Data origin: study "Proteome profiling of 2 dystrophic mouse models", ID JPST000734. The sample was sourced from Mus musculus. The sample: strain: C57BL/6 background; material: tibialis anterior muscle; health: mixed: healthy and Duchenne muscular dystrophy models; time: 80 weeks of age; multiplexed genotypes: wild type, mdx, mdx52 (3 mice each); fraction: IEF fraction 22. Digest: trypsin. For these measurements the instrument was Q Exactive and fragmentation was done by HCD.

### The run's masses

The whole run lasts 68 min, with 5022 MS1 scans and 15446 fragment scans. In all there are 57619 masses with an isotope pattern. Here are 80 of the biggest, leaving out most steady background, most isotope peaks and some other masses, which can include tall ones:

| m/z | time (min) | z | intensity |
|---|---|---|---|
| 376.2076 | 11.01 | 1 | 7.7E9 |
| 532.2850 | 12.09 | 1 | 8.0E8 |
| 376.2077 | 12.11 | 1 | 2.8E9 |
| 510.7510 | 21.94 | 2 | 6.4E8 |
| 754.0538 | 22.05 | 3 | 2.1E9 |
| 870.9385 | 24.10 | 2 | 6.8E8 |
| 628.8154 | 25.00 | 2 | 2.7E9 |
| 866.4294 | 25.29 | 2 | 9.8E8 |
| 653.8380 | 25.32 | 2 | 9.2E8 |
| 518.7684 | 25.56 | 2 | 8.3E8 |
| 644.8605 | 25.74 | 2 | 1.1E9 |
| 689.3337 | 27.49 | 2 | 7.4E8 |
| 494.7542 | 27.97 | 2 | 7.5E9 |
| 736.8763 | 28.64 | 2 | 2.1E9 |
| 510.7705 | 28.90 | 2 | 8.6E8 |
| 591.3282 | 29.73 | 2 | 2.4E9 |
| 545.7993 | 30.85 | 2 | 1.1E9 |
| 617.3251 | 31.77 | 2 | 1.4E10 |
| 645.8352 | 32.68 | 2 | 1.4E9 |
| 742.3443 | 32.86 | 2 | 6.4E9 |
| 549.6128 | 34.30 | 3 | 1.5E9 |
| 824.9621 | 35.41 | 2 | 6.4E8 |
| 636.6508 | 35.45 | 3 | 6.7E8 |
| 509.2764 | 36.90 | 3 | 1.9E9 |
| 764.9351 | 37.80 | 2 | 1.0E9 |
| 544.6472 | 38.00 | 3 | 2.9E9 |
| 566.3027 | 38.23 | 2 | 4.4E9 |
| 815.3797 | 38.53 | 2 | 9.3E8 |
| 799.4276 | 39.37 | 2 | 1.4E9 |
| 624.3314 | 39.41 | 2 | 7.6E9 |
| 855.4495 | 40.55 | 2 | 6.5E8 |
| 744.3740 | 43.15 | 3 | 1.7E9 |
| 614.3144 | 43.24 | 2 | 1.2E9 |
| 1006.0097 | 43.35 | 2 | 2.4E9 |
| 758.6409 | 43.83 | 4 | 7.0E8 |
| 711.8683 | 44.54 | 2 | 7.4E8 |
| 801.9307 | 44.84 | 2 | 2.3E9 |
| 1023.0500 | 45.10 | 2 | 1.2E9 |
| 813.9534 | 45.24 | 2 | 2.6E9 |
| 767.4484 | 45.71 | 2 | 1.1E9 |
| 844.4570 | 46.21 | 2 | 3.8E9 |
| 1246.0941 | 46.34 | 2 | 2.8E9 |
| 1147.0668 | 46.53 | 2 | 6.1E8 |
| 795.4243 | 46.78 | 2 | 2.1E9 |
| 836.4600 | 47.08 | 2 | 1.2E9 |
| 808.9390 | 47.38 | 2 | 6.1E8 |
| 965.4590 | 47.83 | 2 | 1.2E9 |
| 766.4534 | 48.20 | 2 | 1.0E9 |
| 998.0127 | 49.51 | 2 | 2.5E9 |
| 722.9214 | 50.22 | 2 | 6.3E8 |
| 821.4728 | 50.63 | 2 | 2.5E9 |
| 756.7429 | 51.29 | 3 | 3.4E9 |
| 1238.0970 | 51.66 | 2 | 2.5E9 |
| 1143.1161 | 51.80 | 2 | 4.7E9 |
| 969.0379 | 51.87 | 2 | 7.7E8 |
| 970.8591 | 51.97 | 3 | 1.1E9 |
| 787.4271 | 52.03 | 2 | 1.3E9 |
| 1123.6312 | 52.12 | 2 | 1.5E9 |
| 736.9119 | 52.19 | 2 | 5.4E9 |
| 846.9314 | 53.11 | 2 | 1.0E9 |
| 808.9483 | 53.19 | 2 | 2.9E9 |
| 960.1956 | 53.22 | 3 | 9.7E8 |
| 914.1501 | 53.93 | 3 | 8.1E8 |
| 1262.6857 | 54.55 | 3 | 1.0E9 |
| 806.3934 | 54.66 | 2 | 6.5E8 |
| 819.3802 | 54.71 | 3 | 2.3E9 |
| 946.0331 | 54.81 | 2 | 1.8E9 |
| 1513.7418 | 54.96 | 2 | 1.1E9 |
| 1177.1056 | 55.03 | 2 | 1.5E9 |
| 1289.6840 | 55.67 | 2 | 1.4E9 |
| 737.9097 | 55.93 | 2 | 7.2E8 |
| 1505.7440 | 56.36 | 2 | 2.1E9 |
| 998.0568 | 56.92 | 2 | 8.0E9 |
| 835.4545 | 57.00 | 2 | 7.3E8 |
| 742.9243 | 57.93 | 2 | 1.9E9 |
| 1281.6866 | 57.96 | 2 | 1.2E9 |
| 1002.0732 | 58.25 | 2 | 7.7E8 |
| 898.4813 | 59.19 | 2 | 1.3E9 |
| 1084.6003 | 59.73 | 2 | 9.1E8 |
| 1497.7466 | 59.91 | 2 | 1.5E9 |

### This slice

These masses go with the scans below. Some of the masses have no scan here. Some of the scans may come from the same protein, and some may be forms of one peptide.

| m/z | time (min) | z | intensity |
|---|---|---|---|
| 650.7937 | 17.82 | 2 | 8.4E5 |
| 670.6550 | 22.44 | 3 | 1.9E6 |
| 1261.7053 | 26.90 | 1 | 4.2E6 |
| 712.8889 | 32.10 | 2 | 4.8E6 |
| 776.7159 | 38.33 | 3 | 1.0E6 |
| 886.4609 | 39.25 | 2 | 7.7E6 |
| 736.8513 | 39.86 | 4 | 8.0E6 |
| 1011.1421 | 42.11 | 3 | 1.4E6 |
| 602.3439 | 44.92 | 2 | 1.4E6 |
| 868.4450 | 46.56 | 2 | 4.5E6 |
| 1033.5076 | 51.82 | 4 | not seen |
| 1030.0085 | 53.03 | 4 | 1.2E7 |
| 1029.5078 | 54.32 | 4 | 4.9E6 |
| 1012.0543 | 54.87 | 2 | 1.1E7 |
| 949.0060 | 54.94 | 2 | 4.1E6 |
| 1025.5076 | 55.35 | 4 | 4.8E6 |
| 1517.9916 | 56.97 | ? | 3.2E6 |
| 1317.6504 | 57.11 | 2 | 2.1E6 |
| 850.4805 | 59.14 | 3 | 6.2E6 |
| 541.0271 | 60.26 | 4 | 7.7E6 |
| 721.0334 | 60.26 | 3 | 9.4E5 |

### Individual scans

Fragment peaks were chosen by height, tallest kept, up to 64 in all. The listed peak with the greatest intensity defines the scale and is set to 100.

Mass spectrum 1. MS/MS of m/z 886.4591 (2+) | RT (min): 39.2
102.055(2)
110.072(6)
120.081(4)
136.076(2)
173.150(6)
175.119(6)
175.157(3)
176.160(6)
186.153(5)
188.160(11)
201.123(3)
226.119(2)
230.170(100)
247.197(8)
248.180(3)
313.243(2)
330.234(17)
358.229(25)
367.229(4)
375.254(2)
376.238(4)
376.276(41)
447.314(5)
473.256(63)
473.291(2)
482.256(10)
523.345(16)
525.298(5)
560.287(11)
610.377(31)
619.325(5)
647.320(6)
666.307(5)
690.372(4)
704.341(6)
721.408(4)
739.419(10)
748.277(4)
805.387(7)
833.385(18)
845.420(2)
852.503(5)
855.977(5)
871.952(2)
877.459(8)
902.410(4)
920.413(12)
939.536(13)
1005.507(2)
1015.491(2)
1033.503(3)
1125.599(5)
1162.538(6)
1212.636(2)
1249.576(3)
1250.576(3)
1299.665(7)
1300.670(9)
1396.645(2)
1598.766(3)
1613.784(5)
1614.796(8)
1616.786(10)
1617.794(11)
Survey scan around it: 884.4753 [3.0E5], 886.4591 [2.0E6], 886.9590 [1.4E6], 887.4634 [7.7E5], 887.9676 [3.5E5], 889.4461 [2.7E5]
Peaks accounted for:
230.170: intact tag
473.256: b(2)
376.276: y(1)
610.377: y(3)
358.229: b(1)
833.385: b(6)
330.234: a(1)
523.345: y(2)
939.536: y(6)
920.413: b(7)
560.287: b(3)
739.419: y(4)
1300.670: y(10) M+1
877.459: prec-18^2+
805.387: a(6)
1299.665: y(10)
1162.538: b(9)
704.341: b(5)
647.320: b(4)
1125.599: y(8)
619.325: a(4)
852.503: y(5)
902.410: b(7)-18
721.408: y(4)-18
120.081: Imm-F
1250.576: b(10) M+1
1249.576: b(10)
201.123: SL internal
1033.503: b(8)
1015.491: b(8)-18
102.055: Imm-E
1212.636: y(9)
1396.645: b(11)
1005.507: a(8)
Interpretation: (+229.16)-QDSSGQ(+0.98)SLESFK(+229.16)
Assignment confidence: very strong
Other contenders: nothing close
From: Myosin-binding protein C, fast-type (Mybpc2, Q5XKE0)

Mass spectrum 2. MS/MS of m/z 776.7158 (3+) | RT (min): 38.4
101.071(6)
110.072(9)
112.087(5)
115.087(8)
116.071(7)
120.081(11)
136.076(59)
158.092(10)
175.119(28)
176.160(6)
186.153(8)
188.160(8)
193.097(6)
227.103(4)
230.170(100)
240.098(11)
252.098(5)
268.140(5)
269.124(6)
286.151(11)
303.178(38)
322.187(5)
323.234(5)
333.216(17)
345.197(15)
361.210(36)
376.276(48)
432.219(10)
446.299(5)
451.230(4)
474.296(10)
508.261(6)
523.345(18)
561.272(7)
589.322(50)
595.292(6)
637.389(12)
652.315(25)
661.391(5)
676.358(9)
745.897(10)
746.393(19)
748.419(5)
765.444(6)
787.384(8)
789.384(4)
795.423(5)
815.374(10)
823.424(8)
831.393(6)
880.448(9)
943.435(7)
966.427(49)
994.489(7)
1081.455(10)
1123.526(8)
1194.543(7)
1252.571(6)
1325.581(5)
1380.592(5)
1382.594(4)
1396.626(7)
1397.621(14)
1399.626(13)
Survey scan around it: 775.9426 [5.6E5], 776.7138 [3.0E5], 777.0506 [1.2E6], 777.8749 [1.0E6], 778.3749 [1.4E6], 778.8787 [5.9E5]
Peaks accounted for:
230.170: intact tag
136.076: Imm-Y
376.276: y(1)
652.315: b(4)
523.345: y(2)
345.197: b(1)
637.389: y(3)
120.081: Imm-F
815.374: b(5)
787.384: a(5)
943.435: b(6)
765.444: y(4)
101.071: Imm-Q
595.292: b(3)
508.261: b(2)
748.419: y(4)-17
112.087: Imm-R-17
Interpretation: (+229.16)-DYSGYQRDGYQ(+0.98)QNFK(+229.16)
Assignment confidence: moderate
Other contenders: (+229.16)-DYSGYQ(+0.98)RDGYQQNFK(+229.16) - very weak; (+229.16)-DYSGYQRDGYQQNFK(+229.16) at M+1 - very weak
From: Caprin-1 (Caprin1, Q60865)

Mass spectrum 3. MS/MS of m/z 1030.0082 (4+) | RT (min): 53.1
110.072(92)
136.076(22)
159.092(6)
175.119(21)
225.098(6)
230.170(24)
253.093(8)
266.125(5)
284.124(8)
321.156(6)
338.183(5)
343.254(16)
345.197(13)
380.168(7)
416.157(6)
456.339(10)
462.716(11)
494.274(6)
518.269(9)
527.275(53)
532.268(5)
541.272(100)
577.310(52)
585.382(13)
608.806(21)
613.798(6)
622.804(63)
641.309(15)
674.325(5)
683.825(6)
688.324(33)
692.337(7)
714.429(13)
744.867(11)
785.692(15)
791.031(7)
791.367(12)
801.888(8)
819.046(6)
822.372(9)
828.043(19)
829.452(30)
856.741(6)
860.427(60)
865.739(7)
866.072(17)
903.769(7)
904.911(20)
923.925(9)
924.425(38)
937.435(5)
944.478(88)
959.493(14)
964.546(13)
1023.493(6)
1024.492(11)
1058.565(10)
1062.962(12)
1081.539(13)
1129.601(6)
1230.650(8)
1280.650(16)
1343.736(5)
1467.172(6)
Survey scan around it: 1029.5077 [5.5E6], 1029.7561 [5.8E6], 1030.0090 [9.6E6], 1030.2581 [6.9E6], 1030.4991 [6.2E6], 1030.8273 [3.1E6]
Peaks accounted for:
541.272: b(7)^2+
110.072: Imm-H
944.478: b(6)
622.804: b(8)^2+
860.427: y(8)-64
577.310: y(5)-64
924.425: y(8)
688.324: b(9)^2+
829.452: b(5)
230.170: intact tag
136.076: Imm-Y
175.119: y(1)
828.043: b(19)^3+
866.072: b(20)^3+ M+1
343.254: b(1)
641.309: y(5)
959.493: y(9)-64
585.382: b(3)
714.429: b(4)
1081.539: b(7)
1024.492: y(9) M+1
744.867: b(10)^2+
462.716: y(8)^2+
1058.565: y(10)-64
456.339: b(2)
923.925: b(13)^2+
801.888: b(11)^2+
253.093: DH internal
1230.650: y(12)-64
284.124: PAD internal
692.337: y(6)-64
865.739: b(20)^3+
380.168: QGGH internal
494.274: y(4)
1129.601: y(11)-64
613.798: b(8)-18^2+
1023.493: y(9)
416.157: DHY internal
225.098: DH-28 internal
321.156: y(5)^2+
266.125: HQ internal
338.183: y(2)
532.268: b(7)-18^2+
1343.736: y(13)-64
Interpretation: (+229.16)-LLEEDDHYMINEDQQGGHQLIITAVVPADM(+15.99)GVYR at M+2
Assignment confidence: strong
Other contenders: nothing close
From: Obscurin (Obscn, A2AAJ9)

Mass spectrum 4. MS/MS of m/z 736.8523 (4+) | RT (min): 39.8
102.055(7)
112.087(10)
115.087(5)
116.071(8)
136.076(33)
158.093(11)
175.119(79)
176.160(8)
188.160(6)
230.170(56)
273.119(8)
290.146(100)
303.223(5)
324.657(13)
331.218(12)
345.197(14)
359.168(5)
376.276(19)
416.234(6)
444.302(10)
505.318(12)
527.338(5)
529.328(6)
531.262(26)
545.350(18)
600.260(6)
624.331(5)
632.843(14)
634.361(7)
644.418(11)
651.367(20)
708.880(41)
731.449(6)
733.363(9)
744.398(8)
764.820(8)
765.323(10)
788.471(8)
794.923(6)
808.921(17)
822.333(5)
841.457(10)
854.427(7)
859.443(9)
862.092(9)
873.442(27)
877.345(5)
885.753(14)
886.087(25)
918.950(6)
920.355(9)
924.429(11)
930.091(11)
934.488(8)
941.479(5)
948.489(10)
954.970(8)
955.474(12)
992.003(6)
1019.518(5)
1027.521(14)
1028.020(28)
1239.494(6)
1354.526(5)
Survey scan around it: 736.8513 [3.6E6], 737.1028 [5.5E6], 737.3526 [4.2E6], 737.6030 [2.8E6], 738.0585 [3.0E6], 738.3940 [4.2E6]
Peaks accounted for:
290.146: y(2)
175.119: y(1)
230.170: intact tag
708.880: b(11)^2+
136.076: Imm-Y
873.442: b(14)^2+
886.087: b(21)^3+ M+1
651.367: b(10)^2+
545.350: b(3)
808.921: b(13)^2+
885.753: b(21)^3+
324.657: y(5)^2+
331.218: b(1)
955.474: b(15)^2+ M+1
158.093: y(1)-17
644.418: b(4)
765.323: y(12)^2+ M+1
112.087: Imm-R-17
444.302: b(2)
920.355: y(7)-17
788.471: b(6)
764.820: y(12)^2+
744.398: b(12)^2+
954.970: b(15)^2+
273.119: y(2)-17
102.055: Imm-E
731.449: b(5)
529.328: b(8)^2+
600.260: y(9)^2+
527.338: b(3)-18
303.223: a(1)
822.333: y(13)^2+
359.168: SRD internal
Interpretation: (+229.16)-TLTVSGLREDDAEEYVC(+57.02)ESRDDR
Assignment confidence: very strong
Other contenders: nothing close
From: Obscurin (Obscn, A2AAJ9)

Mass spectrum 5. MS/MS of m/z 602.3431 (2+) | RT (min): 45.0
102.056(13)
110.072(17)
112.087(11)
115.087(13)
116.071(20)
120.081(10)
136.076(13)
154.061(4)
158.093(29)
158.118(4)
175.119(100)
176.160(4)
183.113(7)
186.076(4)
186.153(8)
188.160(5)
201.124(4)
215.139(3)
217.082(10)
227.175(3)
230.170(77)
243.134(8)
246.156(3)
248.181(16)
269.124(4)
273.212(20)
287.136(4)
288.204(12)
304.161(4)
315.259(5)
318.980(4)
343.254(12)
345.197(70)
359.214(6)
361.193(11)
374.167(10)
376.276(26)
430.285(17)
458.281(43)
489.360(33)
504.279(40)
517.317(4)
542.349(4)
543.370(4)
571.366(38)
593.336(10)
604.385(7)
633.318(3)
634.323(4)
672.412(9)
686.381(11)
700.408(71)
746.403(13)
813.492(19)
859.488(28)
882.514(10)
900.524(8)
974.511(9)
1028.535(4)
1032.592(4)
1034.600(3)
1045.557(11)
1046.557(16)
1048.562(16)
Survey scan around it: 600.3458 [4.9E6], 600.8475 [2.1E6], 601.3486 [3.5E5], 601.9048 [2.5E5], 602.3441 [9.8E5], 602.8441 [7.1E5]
Peaks accounted for:
175.119: y(1)
230.170: intact tag
700.408: b(4)
345.197: b(1)
458.281: b(2)
504.279: y(4)
571.366: b(3)
158.093: y(1)-17
859.488: y(7)
813.492: b(5)
430.285: a(2)
102.056: Imm-E
746.403: y(6)
112.087: Imm-R-17
217.082: SE internal
593.336: prec-18^2+
882.514: b(6)-18
374.167: y(3)-17
672.412: a(4)
243.134: LE internal
900.524: b(6)
183.113: LS-18 internal
304.161: y(2)
201.124: LS internal
287.136: y(2)-17
543.370: a(3)
633.318: y(5)
215.139: LE-28 internal
227.175: IL internal
Interpretation: (+229.16)-DILELSER
Assignment confidence: very strong
Other contenders: nothing close
From: Ryanodine receptor 1 (Ryr1, E9PZQ0)

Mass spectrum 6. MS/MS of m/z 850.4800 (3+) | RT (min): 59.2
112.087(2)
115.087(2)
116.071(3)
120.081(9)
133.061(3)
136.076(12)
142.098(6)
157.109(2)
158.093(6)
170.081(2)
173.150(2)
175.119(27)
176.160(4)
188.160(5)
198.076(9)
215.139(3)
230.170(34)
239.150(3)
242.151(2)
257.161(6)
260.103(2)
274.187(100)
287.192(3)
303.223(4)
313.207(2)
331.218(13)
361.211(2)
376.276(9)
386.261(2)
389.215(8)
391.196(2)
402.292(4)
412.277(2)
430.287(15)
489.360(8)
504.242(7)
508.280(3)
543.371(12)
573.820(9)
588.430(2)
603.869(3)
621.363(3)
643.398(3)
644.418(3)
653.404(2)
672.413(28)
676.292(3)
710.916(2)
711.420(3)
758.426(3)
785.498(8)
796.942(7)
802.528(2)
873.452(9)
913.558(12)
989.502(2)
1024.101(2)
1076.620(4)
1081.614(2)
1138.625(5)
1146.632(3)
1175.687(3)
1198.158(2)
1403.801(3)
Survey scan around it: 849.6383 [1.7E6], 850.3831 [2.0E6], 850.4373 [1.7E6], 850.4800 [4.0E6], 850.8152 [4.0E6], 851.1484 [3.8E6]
Peaks accounted for:
274.187: y(2)
230.170: intact tag
672.413: b(4)
175.119: y(1)
430.287: b(2)
331.218: b(1)
136.076: Imm-Y
913.558: b(6)
543.371: b(3)
573.820: y(8)^2+
389.215: y(3)
785.498: b(5)
504.242: y(4)
158.093: y(1)-17
257.161: y(2)-17
1138.625: b(16)^2+
1076.620: b(7)
303.223: a(1)
402.292: a(2)
676.292: y(6)
1146.632: y(8)
644.418: a(4)
1175.687: b(8)
643.398: DK(+229.16)LG internal
1403.801: b(10)
242.151: LQ internal
412.277: b(2)-18
112.087: Imm-R-17
157.109: y(1)-18
391.196: QYV internal
Interpretation: (+229.16)-TVLELQYVLDK(+229.16)LGDDDVR
Assignment confidence: very strong
Other contenders: nothing close
From: Caprin-1 (Caprin1, Q60865)

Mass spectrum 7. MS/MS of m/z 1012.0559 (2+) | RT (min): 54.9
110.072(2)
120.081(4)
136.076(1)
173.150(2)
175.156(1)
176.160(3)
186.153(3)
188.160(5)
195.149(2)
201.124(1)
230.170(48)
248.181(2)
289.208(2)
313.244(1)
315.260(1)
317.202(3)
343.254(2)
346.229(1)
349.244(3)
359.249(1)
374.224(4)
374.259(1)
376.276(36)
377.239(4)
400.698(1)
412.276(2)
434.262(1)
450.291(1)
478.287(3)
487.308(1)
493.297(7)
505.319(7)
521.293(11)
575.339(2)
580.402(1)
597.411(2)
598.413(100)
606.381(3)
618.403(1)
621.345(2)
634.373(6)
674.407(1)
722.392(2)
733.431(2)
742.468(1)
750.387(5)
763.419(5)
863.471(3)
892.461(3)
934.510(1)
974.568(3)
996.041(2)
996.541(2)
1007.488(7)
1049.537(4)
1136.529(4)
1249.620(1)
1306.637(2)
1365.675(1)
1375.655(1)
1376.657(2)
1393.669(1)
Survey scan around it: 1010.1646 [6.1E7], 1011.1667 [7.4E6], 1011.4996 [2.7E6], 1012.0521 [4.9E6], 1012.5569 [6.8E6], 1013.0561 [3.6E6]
Peaks accounted for:
230.170: intact tag
376.276: y(1)
505.319: y(2)
750.387: b(4)
377.239: b(1)
1049.537: b(7)
120.081: Imm-F
478.287: b(2)
349.244: a(1)
974.568: y(6)
863.471: b(5)
621.345: b(3)
733.431: y(4)
722.392: a(4)
487.308: y(2)-18
934.510: b(6)
450.291: a(2)
359.249: y(1)-17
Interpretation: (+229.16)-FTE(+14.02)ELADLQVEEK(+229.16)
Assignment confidence: strong
Other contenders: nothing close
From: Obscurin (Obscn, A2AAJ9)

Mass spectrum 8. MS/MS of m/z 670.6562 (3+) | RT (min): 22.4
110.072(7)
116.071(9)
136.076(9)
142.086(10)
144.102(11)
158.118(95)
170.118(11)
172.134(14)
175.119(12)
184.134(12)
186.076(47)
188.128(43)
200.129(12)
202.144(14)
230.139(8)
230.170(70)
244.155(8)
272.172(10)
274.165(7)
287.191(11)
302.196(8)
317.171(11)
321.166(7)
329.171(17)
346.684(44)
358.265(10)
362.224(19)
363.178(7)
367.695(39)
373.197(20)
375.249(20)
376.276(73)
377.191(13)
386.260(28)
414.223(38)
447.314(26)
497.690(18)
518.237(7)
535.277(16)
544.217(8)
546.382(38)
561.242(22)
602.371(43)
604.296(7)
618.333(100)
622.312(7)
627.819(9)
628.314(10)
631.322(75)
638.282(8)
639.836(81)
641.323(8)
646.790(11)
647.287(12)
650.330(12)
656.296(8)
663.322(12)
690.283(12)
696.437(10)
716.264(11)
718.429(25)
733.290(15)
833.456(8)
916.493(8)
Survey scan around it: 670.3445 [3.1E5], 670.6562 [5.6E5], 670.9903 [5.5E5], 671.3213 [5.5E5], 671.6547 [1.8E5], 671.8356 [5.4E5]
Peaks accounted for:
376.276: y(1)
230.170: intact tag
602.371: y(3)
386.260: b(2)
647.287: b(10)^2+
287.191: b(1)
696.437: b(5)
358.265: a(2)
244.155: y(2)-18^2+
638.282: b(10)-18^2+
Interpretation: (+229.16)-GVPGREEDADDPEK(+229.16) + a calcium ion in place of two protons (+37.947 Da) (site open)
Assignment confidence: weak
Other contenders: nothing close
From: Ryanodine receptor 1 (Ryr1, E9PZQ0), if the peptide is right

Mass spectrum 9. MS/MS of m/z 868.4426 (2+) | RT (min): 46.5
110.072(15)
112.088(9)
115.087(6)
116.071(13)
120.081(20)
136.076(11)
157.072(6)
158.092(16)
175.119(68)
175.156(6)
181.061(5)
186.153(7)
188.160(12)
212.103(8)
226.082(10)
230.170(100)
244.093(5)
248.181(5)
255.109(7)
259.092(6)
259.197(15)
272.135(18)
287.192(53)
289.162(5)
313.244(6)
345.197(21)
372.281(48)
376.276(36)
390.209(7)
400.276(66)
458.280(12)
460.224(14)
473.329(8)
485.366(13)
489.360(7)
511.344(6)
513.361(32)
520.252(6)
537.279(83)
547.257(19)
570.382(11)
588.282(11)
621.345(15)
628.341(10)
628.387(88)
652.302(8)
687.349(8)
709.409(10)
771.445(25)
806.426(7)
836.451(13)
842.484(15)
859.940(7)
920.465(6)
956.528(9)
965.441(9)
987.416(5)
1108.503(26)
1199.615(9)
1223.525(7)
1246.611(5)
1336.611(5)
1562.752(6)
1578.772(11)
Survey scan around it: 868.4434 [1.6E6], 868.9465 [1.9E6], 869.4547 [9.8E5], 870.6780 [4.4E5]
Peaks accounted for:
230.170: intact tag
628.387: b(4)
537.279: y(4)
175.119: y(1)
400.276: b(2)
287.192: b(1)
372.281: a(2)
513.361: b(3)
1108.503: y(9)
771.445: b(5)
120.081: Imm-F
272.135: y(2)-17
158.092: y(1)-17
259.197: a(1)
842.484: b(6)
485.366: a(3)
112.088: Imm-R-17
965.441: y(8)
1199.615: b(9)
956.528: b(7)
652.302: y(5)
859.940: prec-17^2+
1223.525: y(10)
390.209: y(3)
520.252: y(4)-17
259.092: DE(+14.02) internal
289.162: y(2)
1336.611: y(11)
244.093: QD internal
Interpretation: (+229.16)-GLIDE(+14.02)ANQDFTNR
Assignment confidence: strong
Other contenders: nothing close
From: Fibrinogen alpha chain (Fga, E9PV24)

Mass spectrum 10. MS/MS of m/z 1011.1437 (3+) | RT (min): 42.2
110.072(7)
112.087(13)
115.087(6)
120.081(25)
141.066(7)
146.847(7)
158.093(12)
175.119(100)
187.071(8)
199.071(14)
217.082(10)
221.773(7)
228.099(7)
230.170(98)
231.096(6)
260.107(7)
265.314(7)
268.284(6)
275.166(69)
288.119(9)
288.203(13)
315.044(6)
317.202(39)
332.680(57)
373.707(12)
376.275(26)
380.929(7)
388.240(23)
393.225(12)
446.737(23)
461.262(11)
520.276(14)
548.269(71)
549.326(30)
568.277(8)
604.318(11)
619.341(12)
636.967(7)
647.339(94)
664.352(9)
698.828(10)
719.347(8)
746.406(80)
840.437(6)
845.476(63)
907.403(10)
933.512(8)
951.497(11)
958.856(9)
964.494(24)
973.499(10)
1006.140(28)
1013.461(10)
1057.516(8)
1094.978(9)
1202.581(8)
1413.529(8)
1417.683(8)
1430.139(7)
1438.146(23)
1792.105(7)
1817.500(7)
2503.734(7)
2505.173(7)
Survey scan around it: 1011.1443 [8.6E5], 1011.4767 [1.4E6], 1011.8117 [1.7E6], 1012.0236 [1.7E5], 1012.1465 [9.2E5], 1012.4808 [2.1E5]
Peaks accounted for:
175.119: y(1)
230.170: intact tag
647.339: b(4)
746.406: b(5)
548.269: b(3)
275.166: y(4)^2+
845.476: b(6)
332.680: y(5)^2+
317.202: b(1)
549.326: y(4)
120.081: Imm-F
446.737: y(7)^2+
388.240: b(2)
520.276: a(3)
199.071: ES-18 internal
112.087: Imm-R-17
158.093: y(1)-17
619.341: a(4)
461.262: y(3)-17
698.828: y(13)^2+
217.082: ES internal
664.352: y(5)
288.119: GTE internal
568.277: y(10)^2+
1417.683: b(12)-18
187.071: GE internal
260.107: C(+57.02)V internal
231.096: TE internal
Interpretation: (+229.16)-SAC(+57.02)VVVSGTESEAESSSGGELDDAFRR
Assignment confidence: strong
Other contenders: nothing close
From: Obscurin (Obscn, A2AAJ9)

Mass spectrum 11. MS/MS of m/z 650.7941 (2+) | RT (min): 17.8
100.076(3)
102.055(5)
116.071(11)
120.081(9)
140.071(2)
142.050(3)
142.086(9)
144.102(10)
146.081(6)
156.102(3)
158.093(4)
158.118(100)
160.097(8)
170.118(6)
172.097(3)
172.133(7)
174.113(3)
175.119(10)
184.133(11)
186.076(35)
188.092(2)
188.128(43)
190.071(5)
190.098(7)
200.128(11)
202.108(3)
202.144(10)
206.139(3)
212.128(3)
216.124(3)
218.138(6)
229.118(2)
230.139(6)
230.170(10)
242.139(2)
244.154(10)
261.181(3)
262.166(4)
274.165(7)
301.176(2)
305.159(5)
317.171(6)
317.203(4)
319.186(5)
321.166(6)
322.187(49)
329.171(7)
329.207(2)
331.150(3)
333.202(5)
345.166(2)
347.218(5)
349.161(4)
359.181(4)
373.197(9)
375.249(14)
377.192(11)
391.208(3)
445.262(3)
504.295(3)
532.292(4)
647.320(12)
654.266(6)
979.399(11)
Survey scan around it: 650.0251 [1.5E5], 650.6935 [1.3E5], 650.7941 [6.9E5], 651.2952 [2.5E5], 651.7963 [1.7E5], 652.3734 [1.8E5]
Peaks accounted for:
322.187: y(2)
647.320: b(4)
979.399: b(7)
230.170: intact tag
175.119: y(1)
120.081: Imm-F
654.266: y(5)
305.159: y(2)-17
158.093: y(1)-17
317.203: b(1)
532.292: b(3)
445.262: b(2)
504.295: a(3)
Interpretation: (+229.16)-SQSDC(+57.02)GDFR
Assignment confidence: very strong
Other contenders: nothing close
From: CapZ-interacting protein (Rcsd1, Q3UZA1)

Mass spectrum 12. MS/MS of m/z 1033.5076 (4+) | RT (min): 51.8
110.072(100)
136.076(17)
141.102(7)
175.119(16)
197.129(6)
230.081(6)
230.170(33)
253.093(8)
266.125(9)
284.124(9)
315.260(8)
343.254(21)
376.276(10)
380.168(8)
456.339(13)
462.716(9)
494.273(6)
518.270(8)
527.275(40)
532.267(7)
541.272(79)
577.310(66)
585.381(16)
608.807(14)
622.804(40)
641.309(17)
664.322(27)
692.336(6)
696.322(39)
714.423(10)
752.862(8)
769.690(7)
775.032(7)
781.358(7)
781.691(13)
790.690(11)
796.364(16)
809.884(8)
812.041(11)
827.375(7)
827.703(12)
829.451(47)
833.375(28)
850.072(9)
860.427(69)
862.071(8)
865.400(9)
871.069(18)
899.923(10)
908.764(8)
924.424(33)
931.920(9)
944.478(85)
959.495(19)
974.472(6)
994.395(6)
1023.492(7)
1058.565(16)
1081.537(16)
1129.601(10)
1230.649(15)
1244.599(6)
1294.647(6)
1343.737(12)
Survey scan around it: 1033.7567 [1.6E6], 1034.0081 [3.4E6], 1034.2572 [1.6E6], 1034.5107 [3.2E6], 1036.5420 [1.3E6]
Peaks accounted for:
110.072: Imm-H
944.478: b(6)
541.272: b(7)^2+
860.427: y(8)-64
577.310: y(5)-64
829.451: b(5)
622.804: b(8)^2+
696.322: b(9)^2+
230.170: intact tag
924.424: y(8)
833.375: b(19)^3+
343.254: b(1)
959.495: y(9)-64
871.069: b(20)^3+
136.076: Imm-Y
641.309: y(5)
1081.537: b(7)
585.381: b(3)
175.119: y(1)
1058.565: y(10)-64
1230.649: y(12)-64
456.339: b(2)
1343.737: y(13)-64
790.690: b(18)^3+
714.423: b(4)
1129.601: y(11)-64
931.920: b(13)^2+
284.124: PAD internal
462.716: y(8)^2+
266.125: HQ internal
865.400: b(12)-18^2+
752.862: b(10)^2+
380.168: QGGH internal
809.884: b(11)^2+
315.260: a(1)
253.093: DH internal
908.764: b(21)^3+
827.375: y(7)
532.267: b(7)-18^2+
1023.492: y(9)
1294.647: y(12)
692.336: y(6)-64
197.129: VP internal
494.273: y(4)
1244.599: b(8)
Interpretation: (+229.16)-LLEEDDHYM(+15.99)INEDQQGGHQLIITAVVPADM(+15.99)GVYR
Assignment confidence: very strong
Other contenders: nothing close
From: Obscurin (Obscn, A2AAJ9)

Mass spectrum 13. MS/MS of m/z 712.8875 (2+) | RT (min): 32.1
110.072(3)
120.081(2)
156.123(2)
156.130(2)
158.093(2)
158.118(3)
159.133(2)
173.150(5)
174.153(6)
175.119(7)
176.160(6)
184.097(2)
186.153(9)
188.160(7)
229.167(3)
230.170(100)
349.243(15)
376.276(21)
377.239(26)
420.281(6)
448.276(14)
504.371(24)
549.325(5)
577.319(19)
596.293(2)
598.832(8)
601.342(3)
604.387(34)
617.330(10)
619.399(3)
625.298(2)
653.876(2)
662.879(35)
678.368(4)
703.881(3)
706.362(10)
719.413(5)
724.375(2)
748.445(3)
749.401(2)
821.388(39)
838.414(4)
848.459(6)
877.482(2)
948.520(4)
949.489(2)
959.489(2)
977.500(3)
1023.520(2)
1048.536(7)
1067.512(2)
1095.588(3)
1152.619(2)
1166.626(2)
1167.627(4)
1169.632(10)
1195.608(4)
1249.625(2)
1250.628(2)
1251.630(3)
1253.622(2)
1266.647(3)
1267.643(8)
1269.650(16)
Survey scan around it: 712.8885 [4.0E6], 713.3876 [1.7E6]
Peaks accounted for:
230.170: intact tag
821.388: b(5)
604.387: y(2)
377.239: b(1)
376.276: y(1)
577.319: b(3)
349.243: a(1)
448.276: b(2)
706.362: b(4)
1048.536: y(6)
420.281: a(2)
848.459: y(4)
549.325: a(3)
719.413: y(3)
678.368: a(4)
977.500: y(5)
703.881: prec-18^2+
120.081: Imm-F
959.489: y(5)-18
Interpretation: (+229.16)-FAEEDK(+100.02)K(+229.16)
Assignment confidence: strong
Other contenders: nothing close
From: Endoplasmic reticulum chaperone BiP (Hspa5, P20029)

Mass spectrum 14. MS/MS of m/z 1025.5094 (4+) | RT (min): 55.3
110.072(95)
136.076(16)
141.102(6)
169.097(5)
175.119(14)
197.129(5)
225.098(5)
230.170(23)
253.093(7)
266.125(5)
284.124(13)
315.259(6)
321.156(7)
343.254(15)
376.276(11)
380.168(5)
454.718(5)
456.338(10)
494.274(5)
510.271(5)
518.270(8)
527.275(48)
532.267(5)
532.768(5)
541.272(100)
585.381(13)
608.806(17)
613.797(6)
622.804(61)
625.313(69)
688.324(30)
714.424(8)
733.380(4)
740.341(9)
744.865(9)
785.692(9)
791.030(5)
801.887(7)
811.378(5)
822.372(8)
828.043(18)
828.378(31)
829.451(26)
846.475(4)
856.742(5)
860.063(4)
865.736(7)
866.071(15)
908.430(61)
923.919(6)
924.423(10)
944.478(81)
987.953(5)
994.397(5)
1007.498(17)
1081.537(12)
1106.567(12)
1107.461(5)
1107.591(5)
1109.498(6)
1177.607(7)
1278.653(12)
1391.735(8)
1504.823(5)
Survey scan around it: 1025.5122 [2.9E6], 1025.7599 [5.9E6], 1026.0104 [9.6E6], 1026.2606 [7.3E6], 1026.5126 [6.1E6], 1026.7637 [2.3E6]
Against scan 12, the neutral mass is about 31.99 Da lighter. Recurring here: scan 12's b(4), b(5), b(6), b(7), b(7)^2+, b(8)^2+, y(1) and y(4).
Peaks accounted for:
541.272: b(7)^2+
110.072: Imm-H
944.478: b(6)
625.313: y(5)
908.430: y(8)
622.804: b(8)^2+
828.378: b(19)^3+ M+1
688.324: b(9)^2+
829.451: b(5)
230.170: intact tag
828.043: b(19)^3+
1007.498: y(9)
136.076: Imm-Y
866.071: b(20)^3+ M+1
343.254: b(1)
175.119: y(1)
284.124: PAD internal
585.381: b(3)
1081.537: b(7)
1106.567: y(10)
1278.653: y(12)
456.338: b(2)
924.423: b(13)^2+ M+1
740.341: y(6)
744.865: b(10)^2+
714.424: b(4)
1391.735: y(13)
865.736: b(20)^3+
1177.607: y(11)
253.093: DH internal
801.887: b(11)^2+
321.156: y(2)-17
923.919: b(13)^2+
315.259: a(1)
613.797: b(8)-18^2+
141.102: PA-28 internal
532.768: b(7)-18^2+ M+1
532.267: b(7)-18^2+
494.274: y(4)
266.125: HQ internal
197.129: VP internal
811.378: y(7)
987.953: b(14)^2+
169.097: PA internal
380.168: QGGH internal
454.718: y(8)^2+
1504.823: y(14)
225.098: DH-28 internal
Interpretation: (+229.16)-LLEEDDHYMINEDQQGGHQLIITAVVPADMGVYR
Assignment confidence: very strong
Other contenders: nothing close
From: Obscurin (Obscn, A2AAJ9)

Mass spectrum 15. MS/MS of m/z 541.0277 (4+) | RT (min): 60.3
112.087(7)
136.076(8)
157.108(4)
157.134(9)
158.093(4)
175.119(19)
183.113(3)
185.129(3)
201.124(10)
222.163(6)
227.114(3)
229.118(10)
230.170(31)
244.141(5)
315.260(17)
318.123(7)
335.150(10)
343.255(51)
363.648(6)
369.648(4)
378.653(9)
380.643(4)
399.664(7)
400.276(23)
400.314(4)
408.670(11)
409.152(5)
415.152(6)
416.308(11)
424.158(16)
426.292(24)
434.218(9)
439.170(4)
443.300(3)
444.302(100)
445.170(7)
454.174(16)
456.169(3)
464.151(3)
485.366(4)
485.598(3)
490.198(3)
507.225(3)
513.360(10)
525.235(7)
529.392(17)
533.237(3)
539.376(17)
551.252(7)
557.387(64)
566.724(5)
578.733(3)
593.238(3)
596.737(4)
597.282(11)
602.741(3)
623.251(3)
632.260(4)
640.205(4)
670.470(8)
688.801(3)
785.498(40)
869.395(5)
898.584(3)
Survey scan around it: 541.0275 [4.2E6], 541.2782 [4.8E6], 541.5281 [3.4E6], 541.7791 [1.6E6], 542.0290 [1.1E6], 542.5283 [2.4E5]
Peaks accounted for:
444.302: b(2)
557.387: b(3)
343.255: b(1)
785.498: b(5)
230.170: intact tag
426.292: b(2)-18
175.119: y(1)
529.392: a(3)
539.376: b(3)-18
315.260: a(1)
416.308: a(2)
597.282: y(4)
229.118: LD internal
201.124: LD-28 internal
335.150: y(2)
434.218: y(3)
157.134: LA-28 internal
670.470: b(4)
136.076: Imm-Y
112.087: Imm-R-17
318.123: y(2)-17
869.395: y(7)
157.108: y(1)-18
596.737: y(10)^2+
158.093: y(1)-17
632.260: y(11)^2+
623.251: y(11)-18^2+
185.129: LA internal
688.801: y(12)^2+
898.584: b(6)
Interpretation: (+229.16)-LTILDLALGDSGQYVC(+57.02)R plus a calcium ion in place of two protons (+37.947 Da), site not determined
Assignment confidence: strong
Other contenders: nothing close
From: Obscurin (Obscn, A2AAJ9)

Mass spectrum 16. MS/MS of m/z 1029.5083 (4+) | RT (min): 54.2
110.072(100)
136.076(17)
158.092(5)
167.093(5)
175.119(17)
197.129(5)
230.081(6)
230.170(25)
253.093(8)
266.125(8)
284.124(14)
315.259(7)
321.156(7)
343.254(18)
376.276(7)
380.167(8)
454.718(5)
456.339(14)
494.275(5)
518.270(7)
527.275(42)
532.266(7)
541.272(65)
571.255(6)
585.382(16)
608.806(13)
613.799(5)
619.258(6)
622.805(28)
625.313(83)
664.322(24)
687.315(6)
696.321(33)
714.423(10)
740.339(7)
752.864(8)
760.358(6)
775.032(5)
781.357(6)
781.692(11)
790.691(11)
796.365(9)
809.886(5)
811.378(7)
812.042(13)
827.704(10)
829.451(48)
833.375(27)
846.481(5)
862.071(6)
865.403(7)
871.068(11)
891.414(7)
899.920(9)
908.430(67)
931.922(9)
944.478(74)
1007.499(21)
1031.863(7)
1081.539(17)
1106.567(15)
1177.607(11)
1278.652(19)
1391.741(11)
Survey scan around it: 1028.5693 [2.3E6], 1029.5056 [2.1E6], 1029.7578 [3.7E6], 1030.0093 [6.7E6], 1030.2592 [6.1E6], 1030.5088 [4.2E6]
Against scan 12, this peptide measures about 16.00 Da lighter. Recurring here: that scan's b(10)^2+, b(11)^2+, b(13)^2+, b(18)^3+, b(19)^3+, b(20)^3+, y(1) and y(4). Shifted by that mass, divided by the ion's charge: scan 12's y(5) to 625.313, y(7) to 811.378, y(8) to 908.430, y(8)^2+ to 454.718, y(9) to 1007.499.
Peaks accounted for:
110.072: Imm-H
625.313: y(5)
944.478: b(6)
908.430: y(8)
541.272: b(7)^2+
829.451: b(5)
696.321: b(9)^2+
622.805: b(8)^2+
833.375: b(19)^3+
230.170: intact tag
1007.499: y(9)
1278.652: y(12)
343.254: b(1)
175.119: y(1)
136.076: Imm-Y
1081.539: b(7)
585.382: b(3)
1106.567: y(10)
456.339: b(2)
284.124: PAD internal
871.068: b(20)^3+
1391.741: y(13)
790.691: b(18)^3+
1177.607: y(11)
714.423: b(4)
931.922: b(13)^2+
380.167: QGGH internal
266.125: HQ internal
752.864: b(10)^2+
253.093: DH internal
865.403: b(12)-18^2+
740.339: y(6)
811.378: y(7)
315.259: a(1)
321.156: y(2)-17
532.266: b(7)-18^2+
571.255: PADMGV internal
687.315: b(9)-18^2+
197.129: VP internal
158.092: y(1)-17
613.799: b(8)-18^2+
454.718: y(8)^2+
809.886: b(11)^2+
494.275: y(4)
Interpretation: (+229.16)-LLEEDDHYM(+15.99)INEDQQGGHQLIITAVVPADMGVYR
Assignment confidence: very strong
Other contenders: nothing close
From: Obscurin (Obscn, A2AAJ9)

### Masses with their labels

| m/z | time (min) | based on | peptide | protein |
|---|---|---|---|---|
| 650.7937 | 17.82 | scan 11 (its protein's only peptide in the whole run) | (+229.16)-SQSDC(+57.02)GDFR | Rcsd1 (rests on one peptide) |
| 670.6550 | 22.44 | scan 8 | (+229.16)-GVPGREEDADDPEK(+229.16) plus a calcium ion in place of two protons (+37.947 Da), site not determined (only a guess) | Ryr1, if the peptide is right |
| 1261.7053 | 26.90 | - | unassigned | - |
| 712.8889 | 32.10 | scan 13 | (+229.16)-FAEEDK(+100.02)K(+229.16) | Hspa5 |
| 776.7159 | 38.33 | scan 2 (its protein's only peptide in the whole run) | (+229.16)-DYSGYQRDGYQ(+0.98)QNFK(+229.16) (uncertain) | Caprin1 (rests on one peptide) |
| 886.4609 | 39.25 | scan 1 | (+229.16)-QDSSGQ(+0.98)SLESFK(+229.16) | Mybpc2 |
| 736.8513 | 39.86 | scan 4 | (+229.16)-TLTVSGLREDDAEEYVC(+57.02)ESRDDR | Obscn |
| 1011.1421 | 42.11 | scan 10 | (+229.16)-SAC(+57.02)VVVSGTESEAESSSGGELDDAFRR | Obscn |
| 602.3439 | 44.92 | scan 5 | (+229.16)-DILELSER | Ryr1 |
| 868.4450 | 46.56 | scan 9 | (+229.16)-GLIDE(+14.02)ANQDFTNR | Fga |
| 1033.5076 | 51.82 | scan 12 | (+229.16)-LLEEDDHYM(+15.99)INEDQQGGHQLIITAVVPADM(+15.99)GVYR | Obscn |
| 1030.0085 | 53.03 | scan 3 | (+229.16)-LLEEDDHYMINEDQQGGHQLIITAVVPADM(+15.99)GVYR at M+2 | Obscn |
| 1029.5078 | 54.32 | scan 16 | (+229.16)-LLEEDDHYM(+15.99)INEDQQGGHQLIITAVVPADMGVYR | Obscn |
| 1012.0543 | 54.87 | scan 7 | (+229.16)-FTE(+14.02)ELADLQVEEK(+229.16) | Obscn |
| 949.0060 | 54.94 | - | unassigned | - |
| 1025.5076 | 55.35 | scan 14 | (+229.16)-LLEEDDHYMINEDQQGGHQLIITAVVPADMGVYR | Obscn |
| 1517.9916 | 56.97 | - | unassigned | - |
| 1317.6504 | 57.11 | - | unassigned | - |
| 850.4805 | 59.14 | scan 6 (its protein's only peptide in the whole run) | (+229.16)-TVLELQYVLDK(+229.16)LGDDDVR | Caprin1 (rests on one peptide) |
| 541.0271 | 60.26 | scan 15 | (+229.16)-LTILDLALGDSGQYVC(+57.02)R, carrying a calcium ion in place of two protons (+37.947 Da) at an undetermined site | Obscn |
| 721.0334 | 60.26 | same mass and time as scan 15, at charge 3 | (+229.16)-LTILDLALGDSGQYVC(+57.02)R + a calcium ion in place of two protons (+37.947 Da) (site open) | Obscn |

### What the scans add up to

- Scans 2 and 6: 2 peptides of Caprin-1 (Caprin1, Q60865). These scans cover residues 146-163 and 659-673 of its 707 residues.
- Scans 3, 4, 7, 10, 12, 14, 15 and 16: 5 peptides of Obscurin (Obscn, A2AAJ9). These scans cover residues 66-82, 2297-2319, 3350-3362, 5932-5958 and 6116-6149 of its 8886 residues.